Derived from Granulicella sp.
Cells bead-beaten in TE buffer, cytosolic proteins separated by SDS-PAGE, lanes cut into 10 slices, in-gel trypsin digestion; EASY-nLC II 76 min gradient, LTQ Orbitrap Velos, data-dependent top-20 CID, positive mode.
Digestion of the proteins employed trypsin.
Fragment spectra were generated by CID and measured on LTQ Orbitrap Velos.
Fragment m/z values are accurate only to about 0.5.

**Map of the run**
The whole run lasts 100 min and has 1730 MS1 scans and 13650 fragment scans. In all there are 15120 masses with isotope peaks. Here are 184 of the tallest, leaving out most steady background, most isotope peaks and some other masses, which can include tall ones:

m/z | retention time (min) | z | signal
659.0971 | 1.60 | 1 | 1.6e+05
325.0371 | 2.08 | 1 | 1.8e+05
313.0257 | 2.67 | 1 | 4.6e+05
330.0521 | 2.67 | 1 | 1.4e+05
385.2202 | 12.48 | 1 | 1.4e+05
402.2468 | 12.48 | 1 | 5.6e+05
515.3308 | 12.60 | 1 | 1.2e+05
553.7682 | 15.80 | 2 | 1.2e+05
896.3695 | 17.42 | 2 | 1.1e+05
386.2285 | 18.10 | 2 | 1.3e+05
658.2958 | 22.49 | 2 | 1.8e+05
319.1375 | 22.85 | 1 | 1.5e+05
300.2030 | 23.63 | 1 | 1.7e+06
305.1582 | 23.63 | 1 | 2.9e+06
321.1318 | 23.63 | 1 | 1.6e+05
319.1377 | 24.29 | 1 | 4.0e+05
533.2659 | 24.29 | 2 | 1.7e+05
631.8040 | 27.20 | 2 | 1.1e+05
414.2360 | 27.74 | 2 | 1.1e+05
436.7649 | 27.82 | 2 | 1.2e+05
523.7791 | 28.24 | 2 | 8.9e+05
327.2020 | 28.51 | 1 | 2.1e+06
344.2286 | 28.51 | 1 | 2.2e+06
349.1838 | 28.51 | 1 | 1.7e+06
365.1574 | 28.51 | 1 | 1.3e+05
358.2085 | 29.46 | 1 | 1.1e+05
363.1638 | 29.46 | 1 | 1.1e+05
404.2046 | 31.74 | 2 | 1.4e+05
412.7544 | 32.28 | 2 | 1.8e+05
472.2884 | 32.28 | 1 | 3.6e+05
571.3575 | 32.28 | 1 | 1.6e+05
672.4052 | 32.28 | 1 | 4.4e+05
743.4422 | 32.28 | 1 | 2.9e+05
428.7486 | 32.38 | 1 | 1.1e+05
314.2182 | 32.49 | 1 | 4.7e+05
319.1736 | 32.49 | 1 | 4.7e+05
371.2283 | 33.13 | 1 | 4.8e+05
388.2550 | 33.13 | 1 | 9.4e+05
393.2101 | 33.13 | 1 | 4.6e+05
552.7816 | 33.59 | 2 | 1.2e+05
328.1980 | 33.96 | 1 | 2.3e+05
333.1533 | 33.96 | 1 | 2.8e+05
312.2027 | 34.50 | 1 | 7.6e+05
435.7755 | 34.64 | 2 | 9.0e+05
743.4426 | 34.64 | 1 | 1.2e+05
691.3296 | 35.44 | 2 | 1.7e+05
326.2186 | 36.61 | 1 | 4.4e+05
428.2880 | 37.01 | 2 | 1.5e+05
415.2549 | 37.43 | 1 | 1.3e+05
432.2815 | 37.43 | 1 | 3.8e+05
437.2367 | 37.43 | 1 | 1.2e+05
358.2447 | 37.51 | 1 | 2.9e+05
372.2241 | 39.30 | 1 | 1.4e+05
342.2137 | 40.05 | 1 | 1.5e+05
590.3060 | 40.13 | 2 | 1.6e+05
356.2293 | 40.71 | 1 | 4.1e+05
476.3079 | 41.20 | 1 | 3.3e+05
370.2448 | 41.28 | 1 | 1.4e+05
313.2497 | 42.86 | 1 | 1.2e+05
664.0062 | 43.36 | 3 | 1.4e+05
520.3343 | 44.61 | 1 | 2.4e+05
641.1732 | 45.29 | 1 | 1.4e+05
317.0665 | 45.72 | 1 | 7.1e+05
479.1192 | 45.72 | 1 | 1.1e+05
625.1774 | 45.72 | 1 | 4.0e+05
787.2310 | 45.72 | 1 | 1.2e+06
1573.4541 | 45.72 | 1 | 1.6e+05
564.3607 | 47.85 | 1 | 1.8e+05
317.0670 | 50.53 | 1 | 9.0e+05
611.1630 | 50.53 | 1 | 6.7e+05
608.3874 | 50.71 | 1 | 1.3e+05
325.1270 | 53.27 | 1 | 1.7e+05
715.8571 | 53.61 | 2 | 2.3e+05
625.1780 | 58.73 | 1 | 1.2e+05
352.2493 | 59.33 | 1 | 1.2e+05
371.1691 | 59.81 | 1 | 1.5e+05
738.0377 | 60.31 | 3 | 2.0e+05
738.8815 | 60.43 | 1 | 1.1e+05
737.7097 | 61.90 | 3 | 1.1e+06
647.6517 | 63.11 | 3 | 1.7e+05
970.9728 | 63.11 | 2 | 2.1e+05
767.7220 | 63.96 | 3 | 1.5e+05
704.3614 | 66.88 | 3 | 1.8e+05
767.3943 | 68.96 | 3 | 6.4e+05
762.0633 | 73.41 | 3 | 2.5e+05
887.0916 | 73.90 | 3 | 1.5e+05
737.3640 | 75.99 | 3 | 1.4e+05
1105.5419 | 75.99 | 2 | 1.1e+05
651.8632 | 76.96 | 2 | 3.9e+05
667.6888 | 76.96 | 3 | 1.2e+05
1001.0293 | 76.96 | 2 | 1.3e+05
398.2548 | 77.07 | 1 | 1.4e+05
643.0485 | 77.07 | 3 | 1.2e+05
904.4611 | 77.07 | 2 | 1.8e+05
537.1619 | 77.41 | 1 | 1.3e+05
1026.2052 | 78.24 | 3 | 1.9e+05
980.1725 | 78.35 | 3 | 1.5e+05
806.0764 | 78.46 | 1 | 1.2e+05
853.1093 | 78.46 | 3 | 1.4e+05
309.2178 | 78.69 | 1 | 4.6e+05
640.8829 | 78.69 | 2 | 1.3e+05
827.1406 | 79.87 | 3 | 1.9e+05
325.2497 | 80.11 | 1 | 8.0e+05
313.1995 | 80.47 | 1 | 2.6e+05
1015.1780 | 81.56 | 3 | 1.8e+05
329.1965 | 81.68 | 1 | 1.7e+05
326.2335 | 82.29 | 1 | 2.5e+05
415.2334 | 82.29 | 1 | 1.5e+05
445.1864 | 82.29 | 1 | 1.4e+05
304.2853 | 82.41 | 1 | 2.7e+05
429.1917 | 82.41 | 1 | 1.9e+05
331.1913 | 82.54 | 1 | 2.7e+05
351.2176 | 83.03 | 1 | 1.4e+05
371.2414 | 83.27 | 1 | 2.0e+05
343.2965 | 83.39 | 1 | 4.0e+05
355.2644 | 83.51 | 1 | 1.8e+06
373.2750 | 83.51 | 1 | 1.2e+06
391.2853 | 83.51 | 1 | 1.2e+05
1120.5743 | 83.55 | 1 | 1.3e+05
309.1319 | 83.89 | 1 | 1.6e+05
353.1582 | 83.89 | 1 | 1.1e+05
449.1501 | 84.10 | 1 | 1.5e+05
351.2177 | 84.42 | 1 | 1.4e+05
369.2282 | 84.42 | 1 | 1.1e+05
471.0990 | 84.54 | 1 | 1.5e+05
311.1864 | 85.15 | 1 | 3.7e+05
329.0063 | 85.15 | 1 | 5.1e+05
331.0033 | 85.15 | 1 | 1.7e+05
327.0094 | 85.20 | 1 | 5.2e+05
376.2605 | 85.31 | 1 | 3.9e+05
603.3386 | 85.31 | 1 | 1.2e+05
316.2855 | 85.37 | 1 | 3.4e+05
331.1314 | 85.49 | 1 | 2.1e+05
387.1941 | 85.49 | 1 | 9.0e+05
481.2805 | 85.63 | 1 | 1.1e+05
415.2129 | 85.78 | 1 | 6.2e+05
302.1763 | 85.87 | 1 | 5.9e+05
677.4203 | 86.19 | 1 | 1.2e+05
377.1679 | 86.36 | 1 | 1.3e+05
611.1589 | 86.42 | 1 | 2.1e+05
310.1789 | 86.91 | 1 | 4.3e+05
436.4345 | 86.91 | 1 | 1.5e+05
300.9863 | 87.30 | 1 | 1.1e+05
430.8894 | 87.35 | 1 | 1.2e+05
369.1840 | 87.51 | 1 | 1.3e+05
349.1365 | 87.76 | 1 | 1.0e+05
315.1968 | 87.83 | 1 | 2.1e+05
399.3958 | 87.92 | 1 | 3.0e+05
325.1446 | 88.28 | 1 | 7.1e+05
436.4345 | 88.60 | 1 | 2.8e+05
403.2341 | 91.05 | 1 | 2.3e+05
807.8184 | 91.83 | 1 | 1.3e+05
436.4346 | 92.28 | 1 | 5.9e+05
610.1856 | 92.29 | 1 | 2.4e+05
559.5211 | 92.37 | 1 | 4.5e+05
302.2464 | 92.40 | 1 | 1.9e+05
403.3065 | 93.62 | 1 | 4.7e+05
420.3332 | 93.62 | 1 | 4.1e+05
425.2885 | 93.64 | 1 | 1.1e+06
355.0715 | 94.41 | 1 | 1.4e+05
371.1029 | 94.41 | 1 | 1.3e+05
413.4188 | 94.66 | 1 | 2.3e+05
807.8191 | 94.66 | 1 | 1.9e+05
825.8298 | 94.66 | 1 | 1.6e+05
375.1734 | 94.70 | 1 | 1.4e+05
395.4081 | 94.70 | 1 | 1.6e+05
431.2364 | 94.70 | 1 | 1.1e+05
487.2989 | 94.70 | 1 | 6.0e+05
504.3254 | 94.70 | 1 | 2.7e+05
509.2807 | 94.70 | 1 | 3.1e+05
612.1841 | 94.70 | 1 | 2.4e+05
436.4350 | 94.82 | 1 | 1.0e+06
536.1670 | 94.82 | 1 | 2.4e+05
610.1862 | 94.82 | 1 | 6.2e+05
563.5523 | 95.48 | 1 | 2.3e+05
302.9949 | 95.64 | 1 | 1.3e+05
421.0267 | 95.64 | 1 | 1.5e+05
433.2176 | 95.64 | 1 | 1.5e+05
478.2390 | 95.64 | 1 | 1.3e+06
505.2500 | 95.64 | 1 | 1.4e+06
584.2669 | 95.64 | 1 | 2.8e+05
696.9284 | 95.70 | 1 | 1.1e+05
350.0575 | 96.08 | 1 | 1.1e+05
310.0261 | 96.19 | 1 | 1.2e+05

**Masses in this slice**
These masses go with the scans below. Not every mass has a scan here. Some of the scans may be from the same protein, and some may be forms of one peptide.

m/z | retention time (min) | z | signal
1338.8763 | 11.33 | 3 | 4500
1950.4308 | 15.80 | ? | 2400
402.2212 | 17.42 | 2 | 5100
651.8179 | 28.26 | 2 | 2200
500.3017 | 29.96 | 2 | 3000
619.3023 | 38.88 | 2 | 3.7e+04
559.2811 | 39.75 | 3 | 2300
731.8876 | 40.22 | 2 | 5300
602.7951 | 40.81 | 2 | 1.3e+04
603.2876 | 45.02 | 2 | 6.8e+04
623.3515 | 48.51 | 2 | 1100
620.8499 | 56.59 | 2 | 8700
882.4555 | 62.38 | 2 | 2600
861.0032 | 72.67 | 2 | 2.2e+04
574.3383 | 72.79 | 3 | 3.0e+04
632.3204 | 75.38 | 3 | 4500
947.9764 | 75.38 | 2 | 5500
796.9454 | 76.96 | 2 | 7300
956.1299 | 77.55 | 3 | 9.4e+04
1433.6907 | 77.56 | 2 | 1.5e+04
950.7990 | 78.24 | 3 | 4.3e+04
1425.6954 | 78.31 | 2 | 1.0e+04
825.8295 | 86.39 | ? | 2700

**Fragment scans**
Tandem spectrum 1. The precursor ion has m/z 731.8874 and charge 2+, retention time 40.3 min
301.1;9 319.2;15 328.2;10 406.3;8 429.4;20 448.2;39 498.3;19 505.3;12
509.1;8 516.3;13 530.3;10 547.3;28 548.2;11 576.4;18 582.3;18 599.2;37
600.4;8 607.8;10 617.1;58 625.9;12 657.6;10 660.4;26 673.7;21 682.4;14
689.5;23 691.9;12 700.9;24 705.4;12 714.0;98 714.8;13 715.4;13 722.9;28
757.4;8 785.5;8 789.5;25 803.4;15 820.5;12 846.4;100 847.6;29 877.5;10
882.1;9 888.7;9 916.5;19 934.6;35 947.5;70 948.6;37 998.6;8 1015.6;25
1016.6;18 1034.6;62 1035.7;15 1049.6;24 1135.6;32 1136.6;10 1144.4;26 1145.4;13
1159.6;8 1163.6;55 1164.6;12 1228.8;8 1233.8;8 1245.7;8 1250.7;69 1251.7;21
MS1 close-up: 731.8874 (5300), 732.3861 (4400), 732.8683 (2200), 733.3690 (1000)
Proposed sequence: VLDTSTGEIVETAK
Estimated confidence: 0.99
Protein: Small ribosomal subunit protein uS10 (rpsJ, A0A7W7ZB47, Granulicella aggregans)
Assigned peaks: y3 319.2 | y4 448.2 | y5 547.3 | y6 660.4 | y7 789.5 | y8 846.4 | y9 947.5 | y10 1034.6 | y11 1135.6 | y12 1250.7 | y12++ 625.9 | y13++ 682.4 | b3 328.2 | b5 516.3 | b8 803.4 | b9 916.5 | b10 1015.6 | b12 1245.7 | y5-NH3 530.3 | b5-H2O 498.3 | b8-H2O 785.5 | b10-NH3 998.6 | parent-H2O++ 722.9 | y5 13C 548.2 | y8 13C 847.6 | y9 13C 948.6 | b10 13C 1016.6 | y10 13C 1035.7 | y11 13C 1136.6 | y12 13C 1251.7

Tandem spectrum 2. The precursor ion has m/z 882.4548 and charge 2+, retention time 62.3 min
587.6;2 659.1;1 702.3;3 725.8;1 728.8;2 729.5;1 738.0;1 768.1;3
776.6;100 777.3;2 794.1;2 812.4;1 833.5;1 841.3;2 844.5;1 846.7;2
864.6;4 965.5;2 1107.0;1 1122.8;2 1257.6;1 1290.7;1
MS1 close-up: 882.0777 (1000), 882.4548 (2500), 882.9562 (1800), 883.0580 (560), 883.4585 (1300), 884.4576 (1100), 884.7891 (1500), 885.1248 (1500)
Proposed sequence: VLPGM(+15.99)QSSFVDIGLER
Estimated confidence: 0.85
Protein: Ribonuclease G (HDF16_000837, A0A7W7ZA74, Granulicella aggregans)
Assigned peaks: y5 587.6 | y6 702.3 | y14++ 776.6

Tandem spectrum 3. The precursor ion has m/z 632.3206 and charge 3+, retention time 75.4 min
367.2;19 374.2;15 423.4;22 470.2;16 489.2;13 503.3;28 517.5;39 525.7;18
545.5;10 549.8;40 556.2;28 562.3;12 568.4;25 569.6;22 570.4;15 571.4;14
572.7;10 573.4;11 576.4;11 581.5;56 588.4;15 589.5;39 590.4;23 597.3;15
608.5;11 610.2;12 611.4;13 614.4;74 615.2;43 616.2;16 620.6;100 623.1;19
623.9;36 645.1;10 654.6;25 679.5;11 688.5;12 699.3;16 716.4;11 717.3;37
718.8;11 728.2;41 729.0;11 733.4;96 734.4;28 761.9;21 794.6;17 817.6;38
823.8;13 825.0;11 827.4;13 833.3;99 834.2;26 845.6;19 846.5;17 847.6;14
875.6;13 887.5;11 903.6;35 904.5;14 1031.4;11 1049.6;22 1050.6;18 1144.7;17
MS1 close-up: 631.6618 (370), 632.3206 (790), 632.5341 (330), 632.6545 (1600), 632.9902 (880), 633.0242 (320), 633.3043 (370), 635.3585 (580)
Proposed sequence: ETPLFEQFGITEEINK
Estimated confidence: 0.99
Protein: Ribonuclease G (HDF16_000837, A0A7W7ZA74, Granulicella aggregans)
Assigned peaks: y3 374.2 | y4 503.3 | y6 733.4 | y6++ 367.2 | y8 903.6 | y10++ 589.5 | y11++ 654.6 | y12++ 728.2 | y14++ 833.3 | b6 717.3 | b9 1049.6 | b14++ 817.6 | y6-NH3 716.4 | b6-H2O 699.3 | b7-H2O 827.4 | y9++ or b9++ 525.7 | y6 13C 734.4 | y8 13C 904.5

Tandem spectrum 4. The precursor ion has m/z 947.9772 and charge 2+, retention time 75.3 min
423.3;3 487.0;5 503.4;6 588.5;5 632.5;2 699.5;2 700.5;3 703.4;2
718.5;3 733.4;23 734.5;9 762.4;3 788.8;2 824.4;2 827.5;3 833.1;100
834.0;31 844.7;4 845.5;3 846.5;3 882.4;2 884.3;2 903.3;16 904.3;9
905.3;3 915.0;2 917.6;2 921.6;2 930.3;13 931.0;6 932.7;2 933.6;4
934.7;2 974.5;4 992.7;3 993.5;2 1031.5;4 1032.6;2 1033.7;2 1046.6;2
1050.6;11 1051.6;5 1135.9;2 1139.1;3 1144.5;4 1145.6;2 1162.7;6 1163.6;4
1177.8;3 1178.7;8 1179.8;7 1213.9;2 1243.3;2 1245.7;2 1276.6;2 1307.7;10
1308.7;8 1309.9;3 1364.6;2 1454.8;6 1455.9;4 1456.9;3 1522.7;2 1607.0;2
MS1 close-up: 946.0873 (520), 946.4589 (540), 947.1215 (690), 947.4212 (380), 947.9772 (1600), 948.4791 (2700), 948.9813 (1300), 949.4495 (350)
Same neutral mass as scan 3, at another charge and at about the same time. The peaks in common include scan 3's y4, y6, y8 and y14++.
Proposed sequence: ETPLFEQFGITEEINK
Estimated confidence: 0.99
Protein: Ribonuclease G (HDF16_000837, A0A7W7ZA74, Granulicella aggregans)
Assigned peaks: y4 503.4 | y5 632.5 | y6 733.4 | y7 846.5 | y8 903.3 | y9 1050.6 | y10 1178.7 | y11 1307.7 | y12 1454.8 | y14++ 833.1 | b5 588.5 | b8 992.7 | b10 1162.7 | b4-H2O 423.3 | b6-H2O 699.5 | b7-H2O 827.5 | b8-H2O 974.5 | b9-H2O 1031.5 | b11-H2O 1245.7 | y6 13C 734.5 | y8 13C 904.3 | b8 13C 993.5 | y9 13C 1051.6 | b10 13C 1163.6 | y10 13C 1179.8 | y11 13C 1308.7 | y12 13C 1455.9

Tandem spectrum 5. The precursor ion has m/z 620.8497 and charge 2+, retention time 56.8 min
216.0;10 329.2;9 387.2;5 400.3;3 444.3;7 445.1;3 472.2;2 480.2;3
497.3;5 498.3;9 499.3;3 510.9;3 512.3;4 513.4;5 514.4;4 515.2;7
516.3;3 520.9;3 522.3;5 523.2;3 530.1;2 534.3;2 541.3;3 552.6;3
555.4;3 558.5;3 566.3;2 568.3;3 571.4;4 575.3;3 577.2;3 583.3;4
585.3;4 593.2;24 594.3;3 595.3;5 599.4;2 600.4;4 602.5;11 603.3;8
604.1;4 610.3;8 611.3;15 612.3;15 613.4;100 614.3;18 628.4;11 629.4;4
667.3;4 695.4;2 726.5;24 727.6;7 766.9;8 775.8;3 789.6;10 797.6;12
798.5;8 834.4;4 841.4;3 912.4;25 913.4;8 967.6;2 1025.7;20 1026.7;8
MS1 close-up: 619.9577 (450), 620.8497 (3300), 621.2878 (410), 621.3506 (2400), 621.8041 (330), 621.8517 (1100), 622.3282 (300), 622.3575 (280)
Proposed sequence: TNLDAIPEIVR
Estimated confidence: 0.99
Protein: Ribonuclease G (HDF16_000837, A0A7W7ZA74, Granulicella aggregans)
Assigned peaks: y3 387.2 | y5 613.4 | y6 726.5 | y7 797.6 | y8 912.4 | y9 1025.7 | b2 216.0 | b3 329.2 | b4 444.3 | b5 515.2 | b6 628.4 | b9 967.6 | y5-H2O 595.3 | b5-H2O 497.3 | b6-H2O 610.3 | b6-NH3 611.3 | b5-NH3 or y4-H2O 498.3 | y5 13C 614.3 | b6 13C 629.4 | y6 13C 727.6 | y7 13C 798.5 | y8 13C 913.4 | y9 13C 1026.7

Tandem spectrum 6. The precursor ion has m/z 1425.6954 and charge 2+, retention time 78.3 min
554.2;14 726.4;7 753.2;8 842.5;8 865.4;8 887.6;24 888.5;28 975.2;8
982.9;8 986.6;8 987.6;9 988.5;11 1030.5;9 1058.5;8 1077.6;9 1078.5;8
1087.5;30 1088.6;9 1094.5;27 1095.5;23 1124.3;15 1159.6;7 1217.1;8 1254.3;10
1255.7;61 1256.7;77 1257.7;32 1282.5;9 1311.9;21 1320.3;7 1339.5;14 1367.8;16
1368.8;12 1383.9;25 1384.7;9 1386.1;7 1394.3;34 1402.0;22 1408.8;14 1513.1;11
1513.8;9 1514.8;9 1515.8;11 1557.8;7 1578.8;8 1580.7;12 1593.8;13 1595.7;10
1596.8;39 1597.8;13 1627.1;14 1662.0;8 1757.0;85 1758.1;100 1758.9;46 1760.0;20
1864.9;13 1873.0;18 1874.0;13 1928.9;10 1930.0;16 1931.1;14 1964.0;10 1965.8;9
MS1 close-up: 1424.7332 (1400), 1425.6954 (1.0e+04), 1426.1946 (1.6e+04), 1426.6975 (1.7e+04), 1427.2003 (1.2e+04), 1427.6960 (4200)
Proposed sequence: TQLYDGMLGDPFEQPATVGYIYMLK
Estimated confidence: 0.90
Protein: a variant or close relative of DNA-directed RNA polymerase subunit beta (rpoB, A0A4Q0T5U3, Granulicella sibirica)
Assigned peaks: y4 554.2 | y7 887.6 | y8 986.6 | y9 1087.5 | y11 1255.7 | y12 1383.9 | y15 1757.0 | y17 1928.9 | b10 1094.5 | b14 1595.7 | b17 1864.9 | b18 1964.0 | b10-NH3 1077.6 | b14-NH3 1578.8 | y9 13C 1088.6 | b10 13C 1095.5 | y12 13C 1384.7 | y15 13C 1758.1

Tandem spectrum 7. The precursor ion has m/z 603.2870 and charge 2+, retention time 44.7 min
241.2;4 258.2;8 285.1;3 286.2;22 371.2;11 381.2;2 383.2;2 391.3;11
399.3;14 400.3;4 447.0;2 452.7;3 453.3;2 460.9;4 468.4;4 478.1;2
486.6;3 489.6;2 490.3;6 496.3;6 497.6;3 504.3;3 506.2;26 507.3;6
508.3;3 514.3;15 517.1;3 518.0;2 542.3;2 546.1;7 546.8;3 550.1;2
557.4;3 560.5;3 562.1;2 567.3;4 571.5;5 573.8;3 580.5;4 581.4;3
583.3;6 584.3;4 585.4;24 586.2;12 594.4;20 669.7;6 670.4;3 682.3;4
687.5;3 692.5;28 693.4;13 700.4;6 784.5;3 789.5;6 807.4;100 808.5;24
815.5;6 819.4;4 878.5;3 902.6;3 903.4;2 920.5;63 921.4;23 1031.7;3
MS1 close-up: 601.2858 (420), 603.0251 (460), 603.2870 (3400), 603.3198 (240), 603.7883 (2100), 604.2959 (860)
Proposed sequence: N(+0.98)GIIDSVDSER
Estimated confidence: 0.95
Protein: a variant or close relative of DNA-directed RNA polymerase subunit beta (rpoB, A0A4Q0T5U3, Granulicella sibirica)
Assigned peaks: y3 391.3 | y4 506.2 | y6 692.5 | y7 807.4 | y8 920.5 | b3 286.2 | b4 399.3 | b5 514.3 | b7 700.4 | b8 815.5 | b5-H2O 496.3 | b6-H2O 583.3 | b7-H2O 682.3 | a3 258.2 | a4 371.2 | parent-H2O++ 594.4 | b4 13C 400.3 | y4 13C 507.3 | y6 13C 693.4 | y7 13C 808.5 | y8 13C 921.4

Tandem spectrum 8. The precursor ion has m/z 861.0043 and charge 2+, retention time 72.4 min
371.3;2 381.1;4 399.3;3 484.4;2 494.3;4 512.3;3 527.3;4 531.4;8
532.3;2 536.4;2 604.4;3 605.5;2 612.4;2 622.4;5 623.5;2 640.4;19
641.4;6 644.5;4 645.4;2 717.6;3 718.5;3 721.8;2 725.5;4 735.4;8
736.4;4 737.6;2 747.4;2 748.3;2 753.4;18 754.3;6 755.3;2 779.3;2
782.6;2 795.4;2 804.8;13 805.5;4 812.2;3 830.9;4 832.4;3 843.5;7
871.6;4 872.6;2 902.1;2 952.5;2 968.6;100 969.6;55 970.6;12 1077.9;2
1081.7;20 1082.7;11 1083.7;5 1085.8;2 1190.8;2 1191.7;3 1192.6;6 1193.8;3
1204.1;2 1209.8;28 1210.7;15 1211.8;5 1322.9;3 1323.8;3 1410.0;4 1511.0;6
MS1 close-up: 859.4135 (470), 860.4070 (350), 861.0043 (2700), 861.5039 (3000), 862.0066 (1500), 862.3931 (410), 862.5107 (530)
Proposed sequence: IPTSIQIPNLIEVQR
Estimated confidence: 0.99
Protein: DNA-directed RNA polymerase subunit beta (rpoB, A0A4Q0T5U3, Granulicella sibirica)
Assigned peaks: y4 531.4 | y5 644.5 | y7 871.6 | y8 968.6 | y9 1081.7 | y10 1209.8 | y11 1322.9 | y12 1410.0 | y13 1511.0 | y14++ 804.8 | b4 399.3 | b5 512.3 | b6 640.4 | b7 753.4 | b11 1190.8 | y10-H2O 1191.7 | y10-NH3 1192.6 | b5-H2O 494.3 | b6-H2O 622.4 | b7-H2O 735.4 | a6 612.4 | a7 725.5 | y4 13C 532.3 | b6 13C 641.4 | y5 13C 645.4 | b7 13C 754.3 | y7 13C 872.6 | y8 13C 969.6 | y9 13C 1082.7 | y10-NH3 13C 1193.8 | y10 13C 1210.7 | y11 13C 1323.8

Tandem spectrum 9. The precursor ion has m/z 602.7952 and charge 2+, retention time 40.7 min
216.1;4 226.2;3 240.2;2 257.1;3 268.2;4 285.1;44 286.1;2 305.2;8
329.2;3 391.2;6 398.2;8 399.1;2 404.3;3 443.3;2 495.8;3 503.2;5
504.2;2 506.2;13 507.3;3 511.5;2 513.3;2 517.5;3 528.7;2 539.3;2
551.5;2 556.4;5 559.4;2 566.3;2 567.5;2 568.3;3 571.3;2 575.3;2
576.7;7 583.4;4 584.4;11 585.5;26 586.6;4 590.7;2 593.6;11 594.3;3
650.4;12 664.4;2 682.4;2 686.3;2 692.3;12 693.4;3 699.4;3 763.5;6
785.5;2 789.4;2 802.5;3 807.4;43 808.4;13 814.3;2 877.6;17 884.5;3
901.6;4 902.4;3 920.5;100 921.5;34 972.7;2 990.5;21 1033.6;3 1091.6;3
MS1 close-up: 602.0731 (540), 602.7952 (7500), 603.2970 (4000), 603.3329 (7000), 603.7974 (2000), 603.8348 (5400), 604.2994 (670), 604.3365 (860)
Relative to scan 7, this peptide measures about 0.98 Da lighter. Shared peaks include that scan's y3, y4, y6, y7 and y8.
Proposed sequence: NGIIDSVDSER
Estimated confidence: 0.99
Protein: a variant or close relative of DNA-directed RNA polymerase subunit beta (rpoB, A0A4Q0T5U3, Granulicella sibirica)
Assigned peaks: y3 391.2 | y4 506.2 | y6 692.3 | y7 807.4 | y7++ 404.3 | y8 920.5 | y9 1033.6 | b3 285.1 | b4 398.2 | b5 513.3 | b7 699.4 | b8 814.3 | b9 901.6 | y7-H2O 789.4 | b3-NH3 268.2 | b9-NH3 884.5 | a3 257.1 | parent-H2O++ 593.6 | b4 13C 399.1 | y4 13C 507.3 | y6 13C 693.4 | y7 13C 808.4 | y8 13C 921.5

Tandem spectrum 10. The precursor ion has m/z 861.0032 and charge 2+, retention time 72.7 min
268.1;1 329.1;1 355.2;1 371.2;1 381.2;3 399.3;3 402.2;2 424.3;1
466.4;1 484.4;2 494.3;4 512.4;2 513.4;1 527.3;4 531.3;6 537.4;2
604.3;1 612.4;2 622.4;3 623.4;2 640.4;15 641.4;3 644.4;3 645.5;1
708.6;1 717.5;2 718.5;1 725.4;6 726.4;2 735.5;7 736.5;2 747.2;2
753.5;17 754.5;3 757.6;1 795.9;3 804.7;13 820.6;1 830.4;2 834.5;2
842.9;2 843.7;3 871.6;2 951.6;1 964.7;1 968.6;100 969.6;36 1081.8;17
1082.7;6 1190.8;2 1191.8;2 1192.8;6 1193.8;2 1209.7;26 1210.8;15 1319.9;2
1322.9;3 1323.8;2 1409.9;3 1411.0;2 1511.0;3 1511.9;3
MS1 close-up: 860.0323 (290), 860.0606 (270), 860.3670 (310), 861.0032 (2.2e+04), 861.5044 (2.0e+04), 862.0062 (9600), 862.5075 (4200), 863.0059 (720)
Same precursor as scan 8 and at about the same time. Recurring here: scan 8's y5, y8, y9, y10, y11, y12, y13 and y14++.
Proposed sequence: IPTSIQIPNLIEVQR
Estimated confidence: 0.99
Protein: DNA-directed RNA polymerase subunit beta (rpoB, A0A4Q0T5U3, Granulicella sibirica)
Assigned peaks: y4 531.3 | y5 644.4 | y8 968.6 | y9 1081.8 | y10 1209.7 | y11 1322.9 | y12 1409.9 | y13 1511.0 | y14++ 804.7 | b4 399.3 | b6 640.4 | b7 753.5 | b11 1190.8 | y10-NH3 1192.8 | b4-H2O 381.2 | b5-H2O 494.3 | b6-H2O 622.4 | b7-H2O 735.5 | a5 484.4 | a6 612.4 | a7 725.4 | b6 13C 641.4 | y5 13C 645.5 | b7 13C 754.5 | y8 13C 969.6 | y9 13C 1082.7 | y10-NH3 13C 1193.8 | y10 13C 1210.8 | y11 13C 1323.8 | y12 13C 1411.0 | y13 13C 1511.9

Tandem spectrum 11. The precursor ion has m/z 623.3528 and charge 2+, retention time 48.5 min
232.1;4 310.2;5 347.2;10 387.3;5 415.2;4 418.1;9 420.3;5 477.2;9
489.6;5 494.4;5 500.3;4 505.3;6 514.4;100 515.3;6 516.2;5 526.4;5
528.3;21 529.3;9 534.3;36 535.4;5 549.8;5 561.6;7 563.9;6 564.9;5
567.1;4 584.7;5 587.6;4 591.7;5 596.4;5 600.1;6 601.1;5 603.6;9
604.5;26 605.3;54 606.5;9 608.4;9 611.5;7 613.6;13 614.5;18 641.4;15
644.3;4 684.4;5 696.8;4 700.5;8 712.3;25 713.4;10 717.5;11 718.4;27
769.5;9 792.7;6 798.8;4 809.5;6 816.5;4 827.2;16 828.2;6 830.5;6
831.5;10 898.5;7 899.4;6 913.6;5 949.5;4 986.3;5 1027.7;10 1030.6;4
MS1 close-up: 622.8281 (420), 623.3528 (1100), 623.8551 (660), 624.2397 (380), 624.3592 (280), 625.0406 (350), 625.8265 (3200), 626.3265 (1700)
Proposed sequence: FAPVILAGGSGTR
Estimated confidence: 0.99
Protein: mannose-1-phosphate guanylyltransferase (HDF16_000587, A0A7W7Z9X2, Granulicella aggregans)
Assigned peaks: y4 420.3 | y5 477.2 | y6 534.3 | y7 605.3 | y8 718.4 | y9 831.5 | y11 1027.7 | y11++ 514.4 | y12++ 549.8 | b4 415.2 | b5 528.3 | b6 641.4 | b7 712.3 | b8 769.5 | y8-H2O 700.5 | a4 387.3 | a5 500.3 | a7 684.4 | parent-H2O++ 614.5 | b5 13C 529.3 | y6 13C 535.4 | y7 13C 606.5 | b7 13C 713.4

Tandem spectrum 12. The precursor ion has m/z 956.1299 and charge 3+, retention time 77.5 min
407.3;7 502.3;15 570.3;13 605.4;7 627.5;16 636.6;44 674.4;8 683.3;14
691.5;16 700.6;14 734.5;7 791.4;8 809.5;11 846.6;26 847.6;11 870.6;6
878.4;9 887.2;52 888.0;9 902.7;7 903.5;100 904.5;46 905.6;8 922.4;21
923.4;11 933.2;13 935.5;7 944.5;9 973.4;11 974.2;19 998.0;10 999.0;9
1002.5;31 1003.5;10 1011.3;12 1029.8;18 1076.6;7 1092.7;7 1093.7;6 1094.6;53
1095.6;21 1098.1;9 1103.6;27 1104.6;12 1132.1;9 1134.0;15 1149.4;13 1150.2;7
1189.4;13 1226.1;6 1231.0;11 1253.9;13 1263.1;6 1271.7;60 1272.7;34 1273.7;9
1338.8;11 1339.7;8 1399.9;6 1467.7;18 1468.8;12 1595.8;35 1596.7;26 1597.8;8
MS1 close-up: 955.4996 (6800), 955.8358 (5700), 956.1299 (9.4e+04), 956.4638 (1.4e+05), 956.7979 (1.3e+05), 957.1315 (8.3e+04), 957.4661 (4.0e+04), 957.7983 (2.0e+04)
Relative to scan 6, the neutral mass is about 15.99 Da heavier. Shared peaks include scan 6's b10 and b14. Shifted by that mass: that scan's y4 to 570.3, y7 to 903.5, y8 to 1002.5, y9 to 1103.6, y11 to 1271.7.
Proposed sequence: TQLYDGMLGDPFEQPATVGYIYM(+15.99)LK
Estimated confidence: 0.99
Protein: a variant or close relative of DNA-directed RNA polymerase subunit beta (rpoB, A0A4Q0T5U3, Granulicella sibirica)
Assigned peaks: y3 407.3 | y4 570.3 | y5 683.3 | y6 846.6 | y7 903.5 | y8 1002.5 | y9 1103.6 | y11 1271.7 | y11++ 636.6 | y12 1399.9 | y12++ 700.6 | y15++ 887.2 | y16++ 944.5 | y18++ 1029.8 | y22++ 1263.1 | b7 809.5 | b8 922.4 | b10 1094.6 | b12 1338.8 | b13 1467.7 | b13++ 734.5 | b14 1595.8 | b17++ 933.2 | b19++ 1011.3 | b20++ 1092.7 | b21++ 1149.4 | b22++ 1231.0 | y12-H2O++ 691.5 | y16-H2O++ 935.5 | b7-H2O 791.4 | b10-H2O 1076.6 | y17++ or b18-H2O++ 973.4 | y6 13C 847.6 | y7 13C 904.5 | b8 13C 923.4 | y8 13C 1003.5 | b10 13C 1095.6 | y9 13C 1104.6 | y11 13C 1272.7 | b12 13C 1339.7 | b13 13C 1468.8 | b14 13C 1596.7

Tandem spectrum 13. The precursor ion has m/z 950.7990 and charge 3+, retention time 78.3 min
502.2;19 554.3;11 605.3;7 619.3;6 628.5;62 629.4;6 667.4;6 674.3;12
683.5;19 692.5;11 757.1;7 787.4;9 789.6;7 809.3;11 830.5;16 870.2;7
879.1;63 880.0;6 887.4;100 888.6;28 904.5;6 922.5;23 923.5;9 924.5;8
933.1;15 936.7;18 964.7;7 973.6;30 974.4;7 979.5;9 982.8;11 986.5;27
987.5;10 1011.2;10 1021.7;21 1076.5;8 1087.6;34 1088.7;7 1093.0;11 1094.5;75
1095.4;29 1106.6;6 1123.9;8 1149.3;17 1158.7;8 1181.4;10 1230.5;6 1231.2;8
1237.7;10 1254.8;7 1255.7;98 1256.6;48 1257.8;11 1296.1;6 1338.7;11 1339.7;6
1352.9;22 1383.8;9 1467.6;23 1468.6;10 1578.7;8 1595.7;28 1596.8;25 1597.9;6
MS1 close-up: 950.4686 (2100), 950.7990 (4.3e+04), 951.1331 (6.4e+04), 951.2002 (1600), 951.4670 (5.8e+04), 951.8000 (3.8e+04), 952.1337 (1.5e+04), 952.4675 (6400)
Same neutral mass as scan 6, in a different charge state and at about the same time. Shared peaks include that scan's b10, b14, y4, y7, y8, y9, y11 and y12.
Proposed sequence: TQLYDGMLGDPFEQPATVGYIYMLK
Estimated confidence: 0.99
Protein: a variant or close relative of DNA-directed RNA polymerase subunit beta (rpoB, A0A4Q0T5U3, Granulicella sibirica)
Assigned peaks: y4 554.3 | y5 667.4 | y6 830.5 | y7 887.4 | y8 986.5 | y9 1087.6 | y10 1158.7 | y11 1255.7 | y11++ 628.5 | y12 1383.8 | y12++ 692.5 | y13++ 757.1 | y15++ 879.1 | y16++ 936.7 | y18++ 1021.7 | y22++ 1254.8 | b7 809.3 | b8 922.5 | b9 979.5 | b10 1094.5 | b12 1338.7 | b13 1467.6 | b14 1595.7 | b17++ 933.1 | b18++ 982.8 | b19++ 1011.2 | b21++ 1149.3 | b22++ 1230.5 | b23++ 1296.1 | b24++ 1352.9 | y11-H2O 1237.7 | y12-H2O++ 683.5 | y20-H2O++ 1106.6 | b8-H2O 904.5 | b10-H2O 1076.5 | b14-NH3 1578.7 | b14-H2O++ 789.6 | b18-H2O++ 973.6 | y7 13C 888.6 | b8 13C 923.5 | y8 13C 987.5 | y9 13C 1088.7 | b10 13C 1095.4 | y11 13C 1256.6 | b12 13C 1339.7 | b13 13C 1468.6 | b14 13C 1596.8

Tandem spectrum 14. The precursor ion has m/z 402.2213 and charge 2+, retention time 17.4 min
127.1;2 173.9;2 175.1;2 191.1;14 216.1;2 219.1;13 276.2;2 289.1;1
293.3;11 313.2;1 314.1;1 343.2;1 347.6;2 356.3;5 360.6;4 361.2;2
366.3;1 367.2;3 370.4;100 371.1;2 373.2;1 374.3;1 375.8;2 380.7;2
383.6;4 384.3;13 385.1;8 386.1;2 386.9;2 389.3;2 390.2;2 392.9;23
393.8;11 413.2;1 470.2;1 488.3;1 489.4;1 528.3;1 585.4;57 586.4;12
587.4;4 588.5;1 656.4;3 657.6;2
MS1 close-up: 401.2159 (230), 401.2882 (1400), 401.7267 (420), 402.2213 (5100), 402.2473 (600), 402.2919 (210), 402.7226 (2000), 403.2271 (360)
Proposed sequence: M(+15.99)APVIEK
Estimated confidence: 0.99
Protein: Large ribosomal subunit protein uL22 (rplV, A0A4Q0SVP9, Granulicella sibirica)
Assigned peaks: y3 389.3 | y5 585.4 | y5++ 293.3 | y6 656.4 | b2 219.1 | a2 191.1 | y5 13C 586.4

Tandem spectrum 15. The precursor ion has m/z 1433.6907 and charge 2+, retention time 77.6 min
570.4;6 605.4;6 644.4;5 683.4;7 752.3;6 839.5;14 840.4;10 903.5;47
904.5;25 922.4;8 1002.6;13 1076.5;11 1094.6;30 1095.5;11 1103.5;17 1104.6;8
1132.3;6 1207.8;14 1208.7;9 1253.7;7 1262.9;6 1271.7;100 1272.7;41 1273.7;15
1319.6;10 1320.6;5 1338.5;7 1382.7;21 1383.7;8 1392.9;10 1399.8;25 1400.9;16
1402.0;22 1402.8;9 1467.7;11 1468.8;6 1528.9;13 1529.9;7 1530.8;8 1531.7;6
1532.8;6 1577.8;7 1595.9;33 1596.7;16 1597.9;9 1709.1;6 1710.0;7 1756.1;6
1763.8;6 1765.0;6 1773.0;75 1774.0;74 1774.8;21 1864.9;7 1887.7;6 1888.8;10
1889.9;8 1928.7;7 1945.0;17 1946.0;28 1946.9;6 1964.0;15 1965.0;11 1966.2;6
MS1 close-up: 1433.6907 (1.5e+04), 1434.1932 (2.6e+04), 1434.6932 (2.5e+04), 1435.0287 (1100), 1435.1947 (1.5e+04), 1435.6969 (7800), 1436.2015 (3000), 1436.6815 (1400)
Same neutral mass as scan 12, in a different charge state and at about the same time. Shared peaks include scan 12's y4, y5, y7, y8, y9, y11, y12 and y22++.
Proposed sequence: TQLYDGMLGDPFEQPATVGYIYM(+15.99)LK
Estimated confidence: 0.99
Protein: a variant or close relative of DNA-directed RNA polymerase subunit beta (rpoB, A0A4Q0T5U3, Granulicella sibirica)
Assigned peaks: y4 570.4 | y5 683.4 | y7 903.5 | y8 1002.6 | y9 1103.5 | y11 1271.7 | y12 1399.8 | y13 1528.9 | y15 1773.0 | y17 1945.0 | y22++ 1262.9 | b8 922.4 | b10 1094.6 | b12 1338.5 | b13 1467.7 | b14 1595.9 | b16 1763.8 | b17 1864.9 | b18 1964.0 | y12-NH3 1382.7 | y15-NH3 1756.1 | b10-H2O 1076.5 | b14-H2O 1577.8 | b18-H2O 1946.0 | b10 13C 1095.5 | y9 13C 1104.6 | y11 13C 1272.7 | y12-NH3 13C 1383.7 | y12 13C 1400.9 | b13 13C 1468.8 | y13 13C 1529.9 | b14 13C 1596.7 | y15 13C 1774.0 | b18 13C 1965.0

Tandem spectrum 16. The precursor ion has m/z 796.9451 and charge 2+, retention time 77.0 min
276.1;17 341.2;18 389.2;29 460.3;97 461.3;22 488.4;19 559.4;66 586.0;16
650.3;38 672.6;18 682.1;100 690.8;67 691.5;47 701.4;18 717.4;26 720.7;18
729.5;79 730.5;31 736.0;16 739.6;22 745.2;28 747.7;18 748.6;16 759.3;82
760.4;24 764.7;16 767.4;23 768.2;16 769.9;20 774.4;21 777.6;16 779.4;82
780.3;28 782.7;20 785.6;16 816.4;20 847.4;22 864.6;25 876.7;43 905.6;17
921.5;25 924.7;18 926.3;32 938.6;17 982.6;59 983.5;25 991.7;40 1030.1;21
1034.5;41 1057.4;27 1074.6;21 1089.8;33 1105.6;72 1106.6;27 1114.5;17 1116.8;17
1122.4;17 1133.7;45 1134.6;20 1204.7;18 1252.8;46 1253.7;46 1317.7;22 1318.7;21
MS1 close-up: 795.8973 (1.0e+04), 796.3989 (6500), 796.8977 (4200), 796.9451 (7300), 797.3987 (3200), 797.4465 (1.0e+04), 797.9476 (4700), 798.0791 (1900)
Proposed sequence: VLQFNDFGLVAITR
Estimated confidence: 0.99
Protein: Ribonuclease G (HDF16_000837, A0A7W7ZA74, Granulicella aggregans)
Assigned peaks: y2 276.1 | y3 389.2 | y4 460.3 | y5 559.4 | y6 672.6 | y7 729.5 | y8 876.7 | y9 991.7 | y10 1105.6 | y11 1252.8 | y12++ 690.8 | y13++ 747.7 | b3 341.2 | b4 488.4 | b6 717.4 | b7 864.6 | b8 921.5 | b9 1034.5 | b10 1133.7 | b11 1204.7 | b12 1317.7 | b7-NH3 847.4 | y4 13C 461.3 | y7 13C 730.5 | y10 13C 1106.6 | b10 13C 1134.6 | b12 13C 1318.7

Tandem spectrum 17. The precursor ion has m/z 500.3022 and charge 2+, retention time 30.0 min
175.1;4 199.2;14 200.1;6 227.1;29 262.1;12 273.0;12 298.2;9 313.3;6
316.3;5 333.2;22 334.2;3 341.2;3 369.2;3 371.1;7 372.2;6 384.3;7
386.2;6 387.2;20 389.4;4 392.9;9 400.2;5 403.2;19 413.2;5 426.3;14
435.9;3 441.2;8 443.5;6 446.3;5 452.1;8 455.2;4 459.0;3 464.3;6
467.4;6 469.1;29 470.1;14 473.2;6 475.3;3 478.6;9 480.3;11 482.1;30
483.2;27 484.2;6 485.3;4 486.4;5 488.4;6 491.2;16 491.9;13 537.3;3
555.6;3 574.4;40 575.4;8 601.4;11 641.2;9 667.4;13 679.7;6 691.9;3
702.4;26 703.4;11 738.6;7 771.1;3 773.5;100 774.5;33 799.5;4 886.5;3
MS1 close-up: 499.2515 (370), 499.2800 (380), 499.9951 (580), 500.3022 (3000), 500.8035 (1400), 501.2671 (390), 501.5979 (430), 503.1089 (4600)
Proposed sequence: ILAQAGIASR
Estimated confidence: 0.99
Protein: Pseudouridine synthase (GRAN_2101, A0A4Q0TAW9, Granulicella sibirica)
Assigned peaks: y1 175.1 | y2 262.1 | y3 333.2 | y4 446.3 | y6 574.4 | y7 702.4 | y8 773.5 | y8++ 387.2 | y9 886.5 | b2 227.1 | b3 298.2 | b4 426.3 | b7 667.4 | b8 738.6 | b5-NH3 480.3 | b6-NH3 537.3 | a2 199.2 | parent-H2O++ 491.2 | y6 13C 575.4 | y7 13C 703.4 | y8 13C 774.5

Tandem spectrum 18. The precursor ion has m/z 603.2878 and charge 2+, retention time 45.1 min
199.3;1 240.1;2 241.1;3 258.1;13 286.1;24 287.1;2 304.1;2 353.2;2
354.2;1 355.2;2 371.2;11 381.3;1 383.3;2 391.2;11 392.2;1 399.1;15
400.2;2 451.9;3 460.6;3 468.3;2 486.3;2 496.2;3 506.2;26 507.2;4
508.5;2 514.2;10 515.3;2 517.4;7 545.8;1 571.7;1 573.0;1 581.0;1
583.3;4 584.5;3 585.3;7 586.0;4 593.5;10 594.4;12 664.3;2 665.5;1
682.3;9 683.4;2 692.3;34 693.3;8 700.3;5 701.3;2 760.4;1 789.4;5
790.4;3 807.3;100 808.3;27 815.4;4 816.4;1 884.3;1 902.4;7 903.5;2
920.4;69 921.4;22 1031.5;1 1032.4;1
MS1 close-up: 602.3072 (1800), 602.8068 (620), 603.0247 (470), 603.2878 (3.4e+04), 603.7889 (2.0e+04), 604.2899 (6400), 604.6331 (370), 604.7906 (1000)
Same precursor as scan 7 and at about the same time. Shared peaks include scan 7's b5, b7, b8, y3, y4, y6, y7 and y8.
Proposed sequence: N(+0.98)GIIDSVDSER
Estimated confidence: 0.99
Protein: a variant or close relative of DNA-directed RNA polymerase subunit beta (rpoB, A0A4Q0T5U3, Granulicella sibirica)
Assigned peaks: y3 391.2 | y4 506.2 | y6 692.3 | y7 807.3 | y8 920.4 | y8++ 460.6 | y9++ 517.4 | b3 286.1 | b4 399.1 | b5 514.2 | b7 700.3 | b8 815.4 | y7-H2O 789.4 | b5-H2O 496.2 | b6-H2O 583.3 | b7-H2O 682.3 | a3 258.1 | a4 371.2 | parent-H2O++ 594.4 | y3 13C 392.2 | b4 13C 400.2 | y4 13C 507.2 | b5 13C 515.3 | y6 13C 693.3 | b7 13C 701.3 | y7 13C 808.3 | b8 13C 816.4 | y8 13C 921.4

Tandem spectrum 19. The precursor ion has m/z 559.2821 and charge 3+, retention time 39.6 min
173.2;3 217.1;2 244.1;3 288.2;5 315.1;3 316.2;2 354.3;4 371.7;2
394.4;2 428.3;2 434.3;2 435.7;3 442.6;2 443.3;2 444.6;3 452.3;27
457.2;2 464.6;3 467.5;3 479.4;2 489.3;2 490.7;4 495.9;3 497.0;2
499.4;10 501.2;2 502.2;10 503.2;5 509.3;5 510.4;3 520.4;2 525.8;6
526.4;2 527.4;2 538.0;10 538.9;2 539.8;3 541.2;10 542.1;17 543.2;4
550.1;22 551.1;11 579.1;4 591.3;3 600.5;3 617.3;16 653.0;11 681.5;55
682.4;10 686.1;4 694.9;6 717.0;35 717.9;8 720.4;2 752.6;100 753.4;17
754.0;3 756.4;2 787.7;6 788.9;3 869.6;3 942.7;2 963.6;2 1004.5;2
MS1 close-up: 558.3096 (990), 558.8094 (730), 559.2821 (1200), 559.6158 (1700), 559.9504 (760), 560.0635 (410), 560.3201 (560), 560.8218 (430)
Proposed sequence: TAAAGASEEELRSDLR
Estimated confidence: 0.99
Protein: a variant or close relative of Ribonuclease G (HDF16_000837, A0A7W7ZA74, Granulicella aggregans)
Assigned peaks: y2 288.2 | y8++ 509.3 | y10++ 617.3 | y11++ 653.0 | y12++ 681.5 | y13++ 717.0 | y14++ 752.6 | b2 173.2 | b3 244.1 | b4 315.1 | b6 443.3 | b14++ 694.9 | b5-H2O 354.3 | y14+++ or a7 502.2

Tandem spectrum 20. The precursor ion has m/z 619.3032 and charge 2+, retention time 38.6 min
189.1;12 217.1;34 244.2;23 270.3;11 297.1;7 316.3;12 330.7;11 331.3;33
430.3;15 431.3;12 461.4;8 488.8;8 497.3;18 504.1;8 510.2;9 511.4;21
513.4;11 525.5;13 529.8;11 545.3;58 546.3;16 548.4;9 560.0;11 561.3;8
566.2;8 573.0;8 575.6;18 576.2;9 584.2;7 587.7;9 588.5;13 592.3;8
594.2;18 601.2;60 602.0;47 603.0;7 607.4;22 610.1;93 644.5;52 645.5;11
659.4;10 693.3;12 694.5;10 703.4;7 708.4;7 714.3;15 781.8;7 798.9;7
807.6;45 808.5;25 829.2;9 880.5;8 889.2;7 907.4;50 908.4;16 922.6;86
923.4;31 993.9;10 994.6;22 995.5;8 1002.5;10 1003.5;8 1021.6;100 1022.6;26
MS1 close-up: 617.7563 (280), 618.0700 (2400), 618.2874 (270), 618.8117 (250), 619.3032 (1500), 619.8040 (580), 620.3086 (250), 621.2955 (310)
Proposed sequence: no reliable match

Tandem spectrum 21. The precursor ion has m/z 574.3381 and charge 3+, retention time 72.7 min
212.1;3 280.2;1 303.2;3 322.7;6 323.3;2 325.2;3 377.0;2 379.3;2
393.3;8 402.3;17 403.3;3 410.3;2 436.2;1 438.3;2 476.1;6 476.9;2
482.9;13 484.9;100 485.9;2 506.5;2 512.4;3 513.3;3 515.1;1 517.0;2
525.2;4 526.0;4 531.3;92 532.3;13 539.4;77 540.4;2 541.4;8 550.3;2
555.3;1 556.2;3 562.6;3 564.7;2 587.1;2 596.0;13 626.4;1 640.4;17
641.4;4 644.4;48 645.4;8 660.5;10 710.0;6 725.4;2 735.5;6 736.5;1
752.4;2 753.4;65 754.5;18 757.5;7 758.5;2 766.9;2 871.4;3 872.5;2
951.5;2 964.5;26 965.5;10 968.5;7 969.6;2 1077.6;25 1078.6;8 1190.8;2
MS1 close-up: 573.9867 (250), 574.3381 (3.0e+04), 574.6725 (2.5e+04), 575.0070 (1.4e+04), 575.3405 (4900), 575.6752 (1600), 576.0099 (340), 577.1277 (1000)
Same neutral mass as scan 10, at another charge and at about the same time. Recurring here: that scan's b6, b7, y4, y5 and y8.
Proposed sequence: IPTSIQIPNLIEVQR
Estimated confidence: 0.99
Protein: DNA-directed RNA polymerase subunit beta (rpoB, A0A4Q0T5U3, Granulicella sibirica)
Assigned peaks: y2 303.2 | y3 402.3 | y4 531.3 | y5 644.4 | y5++ 322.7 | y6 757.5 | y6++ 379.3 | y7 871.4 | y8 968.5 | y8++ 484.9 | y9++ 541.4 | b5 512.4 | b6 640.4 | b7 753.4 | b9 964.5 | b9++ 482.9 | b10 1077.6 | b10++ 539.4 | b11++ 596.0 | b12++ 660.5 | b13++ 710.0 | b7-H2O 735.5 | y3 13C 403.3 | y4 13C 532.3 | b6 13C 641.4 | y5 13C 645.4 | b7-H2O 13C 736.5 | b7 13C 754.5 | y6 13C 758.5 | y7 13C 872.5 | b9 13C 965.5 | y8 13C 969.6 | b10 13C 1078.6

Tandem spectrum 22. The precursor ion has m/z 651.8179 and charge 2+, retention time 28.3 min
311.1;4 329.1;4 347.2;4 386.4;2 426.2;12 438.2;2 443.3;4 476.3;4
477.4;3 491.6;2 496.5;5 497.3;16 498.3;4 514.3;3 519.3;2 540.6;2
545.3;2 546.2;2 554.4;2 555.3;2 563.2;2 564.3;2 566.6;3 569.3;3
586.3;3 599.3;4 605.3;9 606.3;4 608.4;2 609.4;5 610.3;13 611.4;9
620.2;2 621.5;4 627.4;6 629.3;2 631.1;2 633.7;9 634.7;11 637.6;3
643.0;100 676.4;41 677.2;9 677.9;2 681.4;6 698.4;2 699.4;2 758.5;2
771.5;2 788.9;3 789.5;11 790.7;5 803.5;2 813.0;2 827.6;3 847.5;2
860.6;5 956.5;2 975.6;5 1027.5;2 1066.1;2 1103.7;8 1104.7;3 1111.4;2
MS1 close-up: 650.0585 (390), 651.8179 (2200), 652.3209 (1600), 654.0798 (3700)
Proposed sequence: QAQDAIAEEATR
Estimated confidence: 0.99
Protein: Small ribosomal subunit protein uS2 (rpsB, A0A7W8E229, Granulicella aggregans)
Assigned peaks: y3 347.2 | y4 476.3 | y5 605.3 | y6 676.4 | y7 789.5 | y8 860.6 | y9 975.6 | y10 1103.7 | b4 443.3 | b5 514.3 | b6 627.4 | b7 698.4 | b8 827.6 | b9 956.5 | b10 1027.5 | y7-H2O 771.5 | b4-NH3 426.2 | b5-NH3 497.3 | b6-H2O 609.4 | b6-NH3 610.3 | b7-NH3 681.4 | parent-H2O++ 643.0 | b5-NH3 13C 498.3 | y5 13C 606.3 | y6 13C 677.2 | y7 13C 790.7 | y10 13C 1104.7

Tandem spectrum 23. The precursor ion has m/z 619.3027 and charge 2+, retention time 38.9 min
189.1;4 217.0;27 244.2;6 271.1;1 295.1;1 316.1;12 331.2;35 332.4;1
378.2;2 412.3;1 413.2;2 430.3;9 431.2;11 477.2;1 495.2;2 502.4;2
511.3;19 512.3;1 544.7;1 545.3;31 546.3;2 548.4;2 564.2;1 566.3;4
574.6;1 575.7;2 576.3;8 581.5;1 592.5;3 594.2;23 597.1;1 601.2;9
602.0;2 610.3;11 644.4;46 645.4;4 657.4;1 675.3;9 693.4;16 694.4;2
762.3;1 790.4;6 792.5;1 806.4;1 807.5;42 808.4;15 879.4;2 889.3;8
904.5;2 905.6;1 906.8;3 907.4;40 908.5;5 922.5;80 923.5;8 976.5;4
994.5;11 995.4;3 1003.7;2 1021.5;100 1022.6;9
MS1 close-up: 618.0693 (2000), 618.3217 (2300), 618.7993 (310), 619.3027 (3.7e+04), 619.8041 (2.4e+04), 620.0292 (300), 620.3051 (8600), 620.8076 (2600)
Proposed sequence: no confident match

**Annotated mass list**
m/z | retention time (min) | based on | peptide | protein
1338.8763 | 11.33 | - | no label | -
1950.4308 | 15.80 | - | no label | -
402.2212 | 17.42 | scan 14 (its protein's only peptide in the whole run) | M(+15.99)APVIEK | rplV (rests on one peptide)
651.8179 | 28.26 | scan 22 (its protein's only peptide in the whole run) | QAQDAIAEEATR | rpsB (rests on one peptide)
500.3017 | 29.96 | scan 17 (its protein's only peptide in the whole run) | ILAQAGIASR | Pseudouridine synthase (A0A4Q0TAW9) (rests on one peptide)
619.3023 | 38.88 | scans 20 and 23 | no label | -
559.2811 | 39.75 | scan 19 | TAAAGASEEELRSDLR | a variant or close relative of Ribonuclease G (A0A7W7ZA74)
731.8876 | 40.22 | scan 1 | VLDTSTGEIVETAK | rpsJ
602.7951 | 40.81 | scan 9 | NGIIDSVDSER | a variant or close relative of rpoB
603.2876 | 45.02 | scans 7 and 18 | N(+0.98)GIIDSVDSER | a variant or close relative of rpoB
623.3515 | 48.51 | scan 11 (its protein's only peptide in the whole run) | FAPVILAGGSGTR | mannose-1-phosphate guanylyltransferase (A0A7W7Z9X2) (rests on one peptide)
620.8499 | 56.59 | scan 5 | TNLDAIPEIVR | Ribonuclease G (A0A7W7ZA74)
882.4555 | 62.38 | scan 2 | VLPGM(+15.99)QSSFVDIGLER | Ribonuclease G (A0A7W7ZA74)
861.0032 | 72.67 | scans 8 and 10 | IPTSIQIPNLIEVQR | rpoB
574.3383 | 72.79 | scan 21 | IPTSIQIPNLIEVQR | rpoB
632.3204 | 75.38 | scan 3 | ETPLFEQFGITEEINK | Ribonuclease G (A0A7W7ZA74)
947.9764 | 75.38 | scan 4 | ETPLFEQFGITEEINK | Ribonuclease G (A0A7W7ZA74)
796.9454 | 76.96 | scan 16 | VLQFNDFGLVAITR | Ribonuclease G (A0A7W7ZA74)
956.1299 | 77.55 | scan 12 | TQLYDGMLGDPFEQPATVGYIYM(+15.99)LK | a variant or close relative of rpoB
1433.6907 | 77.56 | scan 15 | TQLYDGMLGDPFEQPATVGYIYM(+15.99)LK | a variant or close relative of rpoB
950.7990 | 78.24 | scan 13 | TQLYDGMLGDPFEQPATVGYIYMLK | a variant or close relative of rpoB
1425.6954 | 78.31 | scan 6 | TQLYDGMLGDPFEQPATVGYIYMLK | a variant or close relative of rpoB
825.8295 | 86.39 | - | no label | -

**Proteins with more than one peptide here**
- Scans 2, 3, 4, 5, 16 and 19: 5 peptides of Ribonuclease G (HDF16_000837, A0A7W7ZA74, Granulicella aggregans) or of its close relatives.
- Scans 6, 7, 8, 9, 10, 12, 13, 15, 18 and 21: 3 peptides of DNA-directed RNA polymerase subunit beta (rpoB, A0A4Q0T5U3, Granulicella sibirica) or of its close relatives.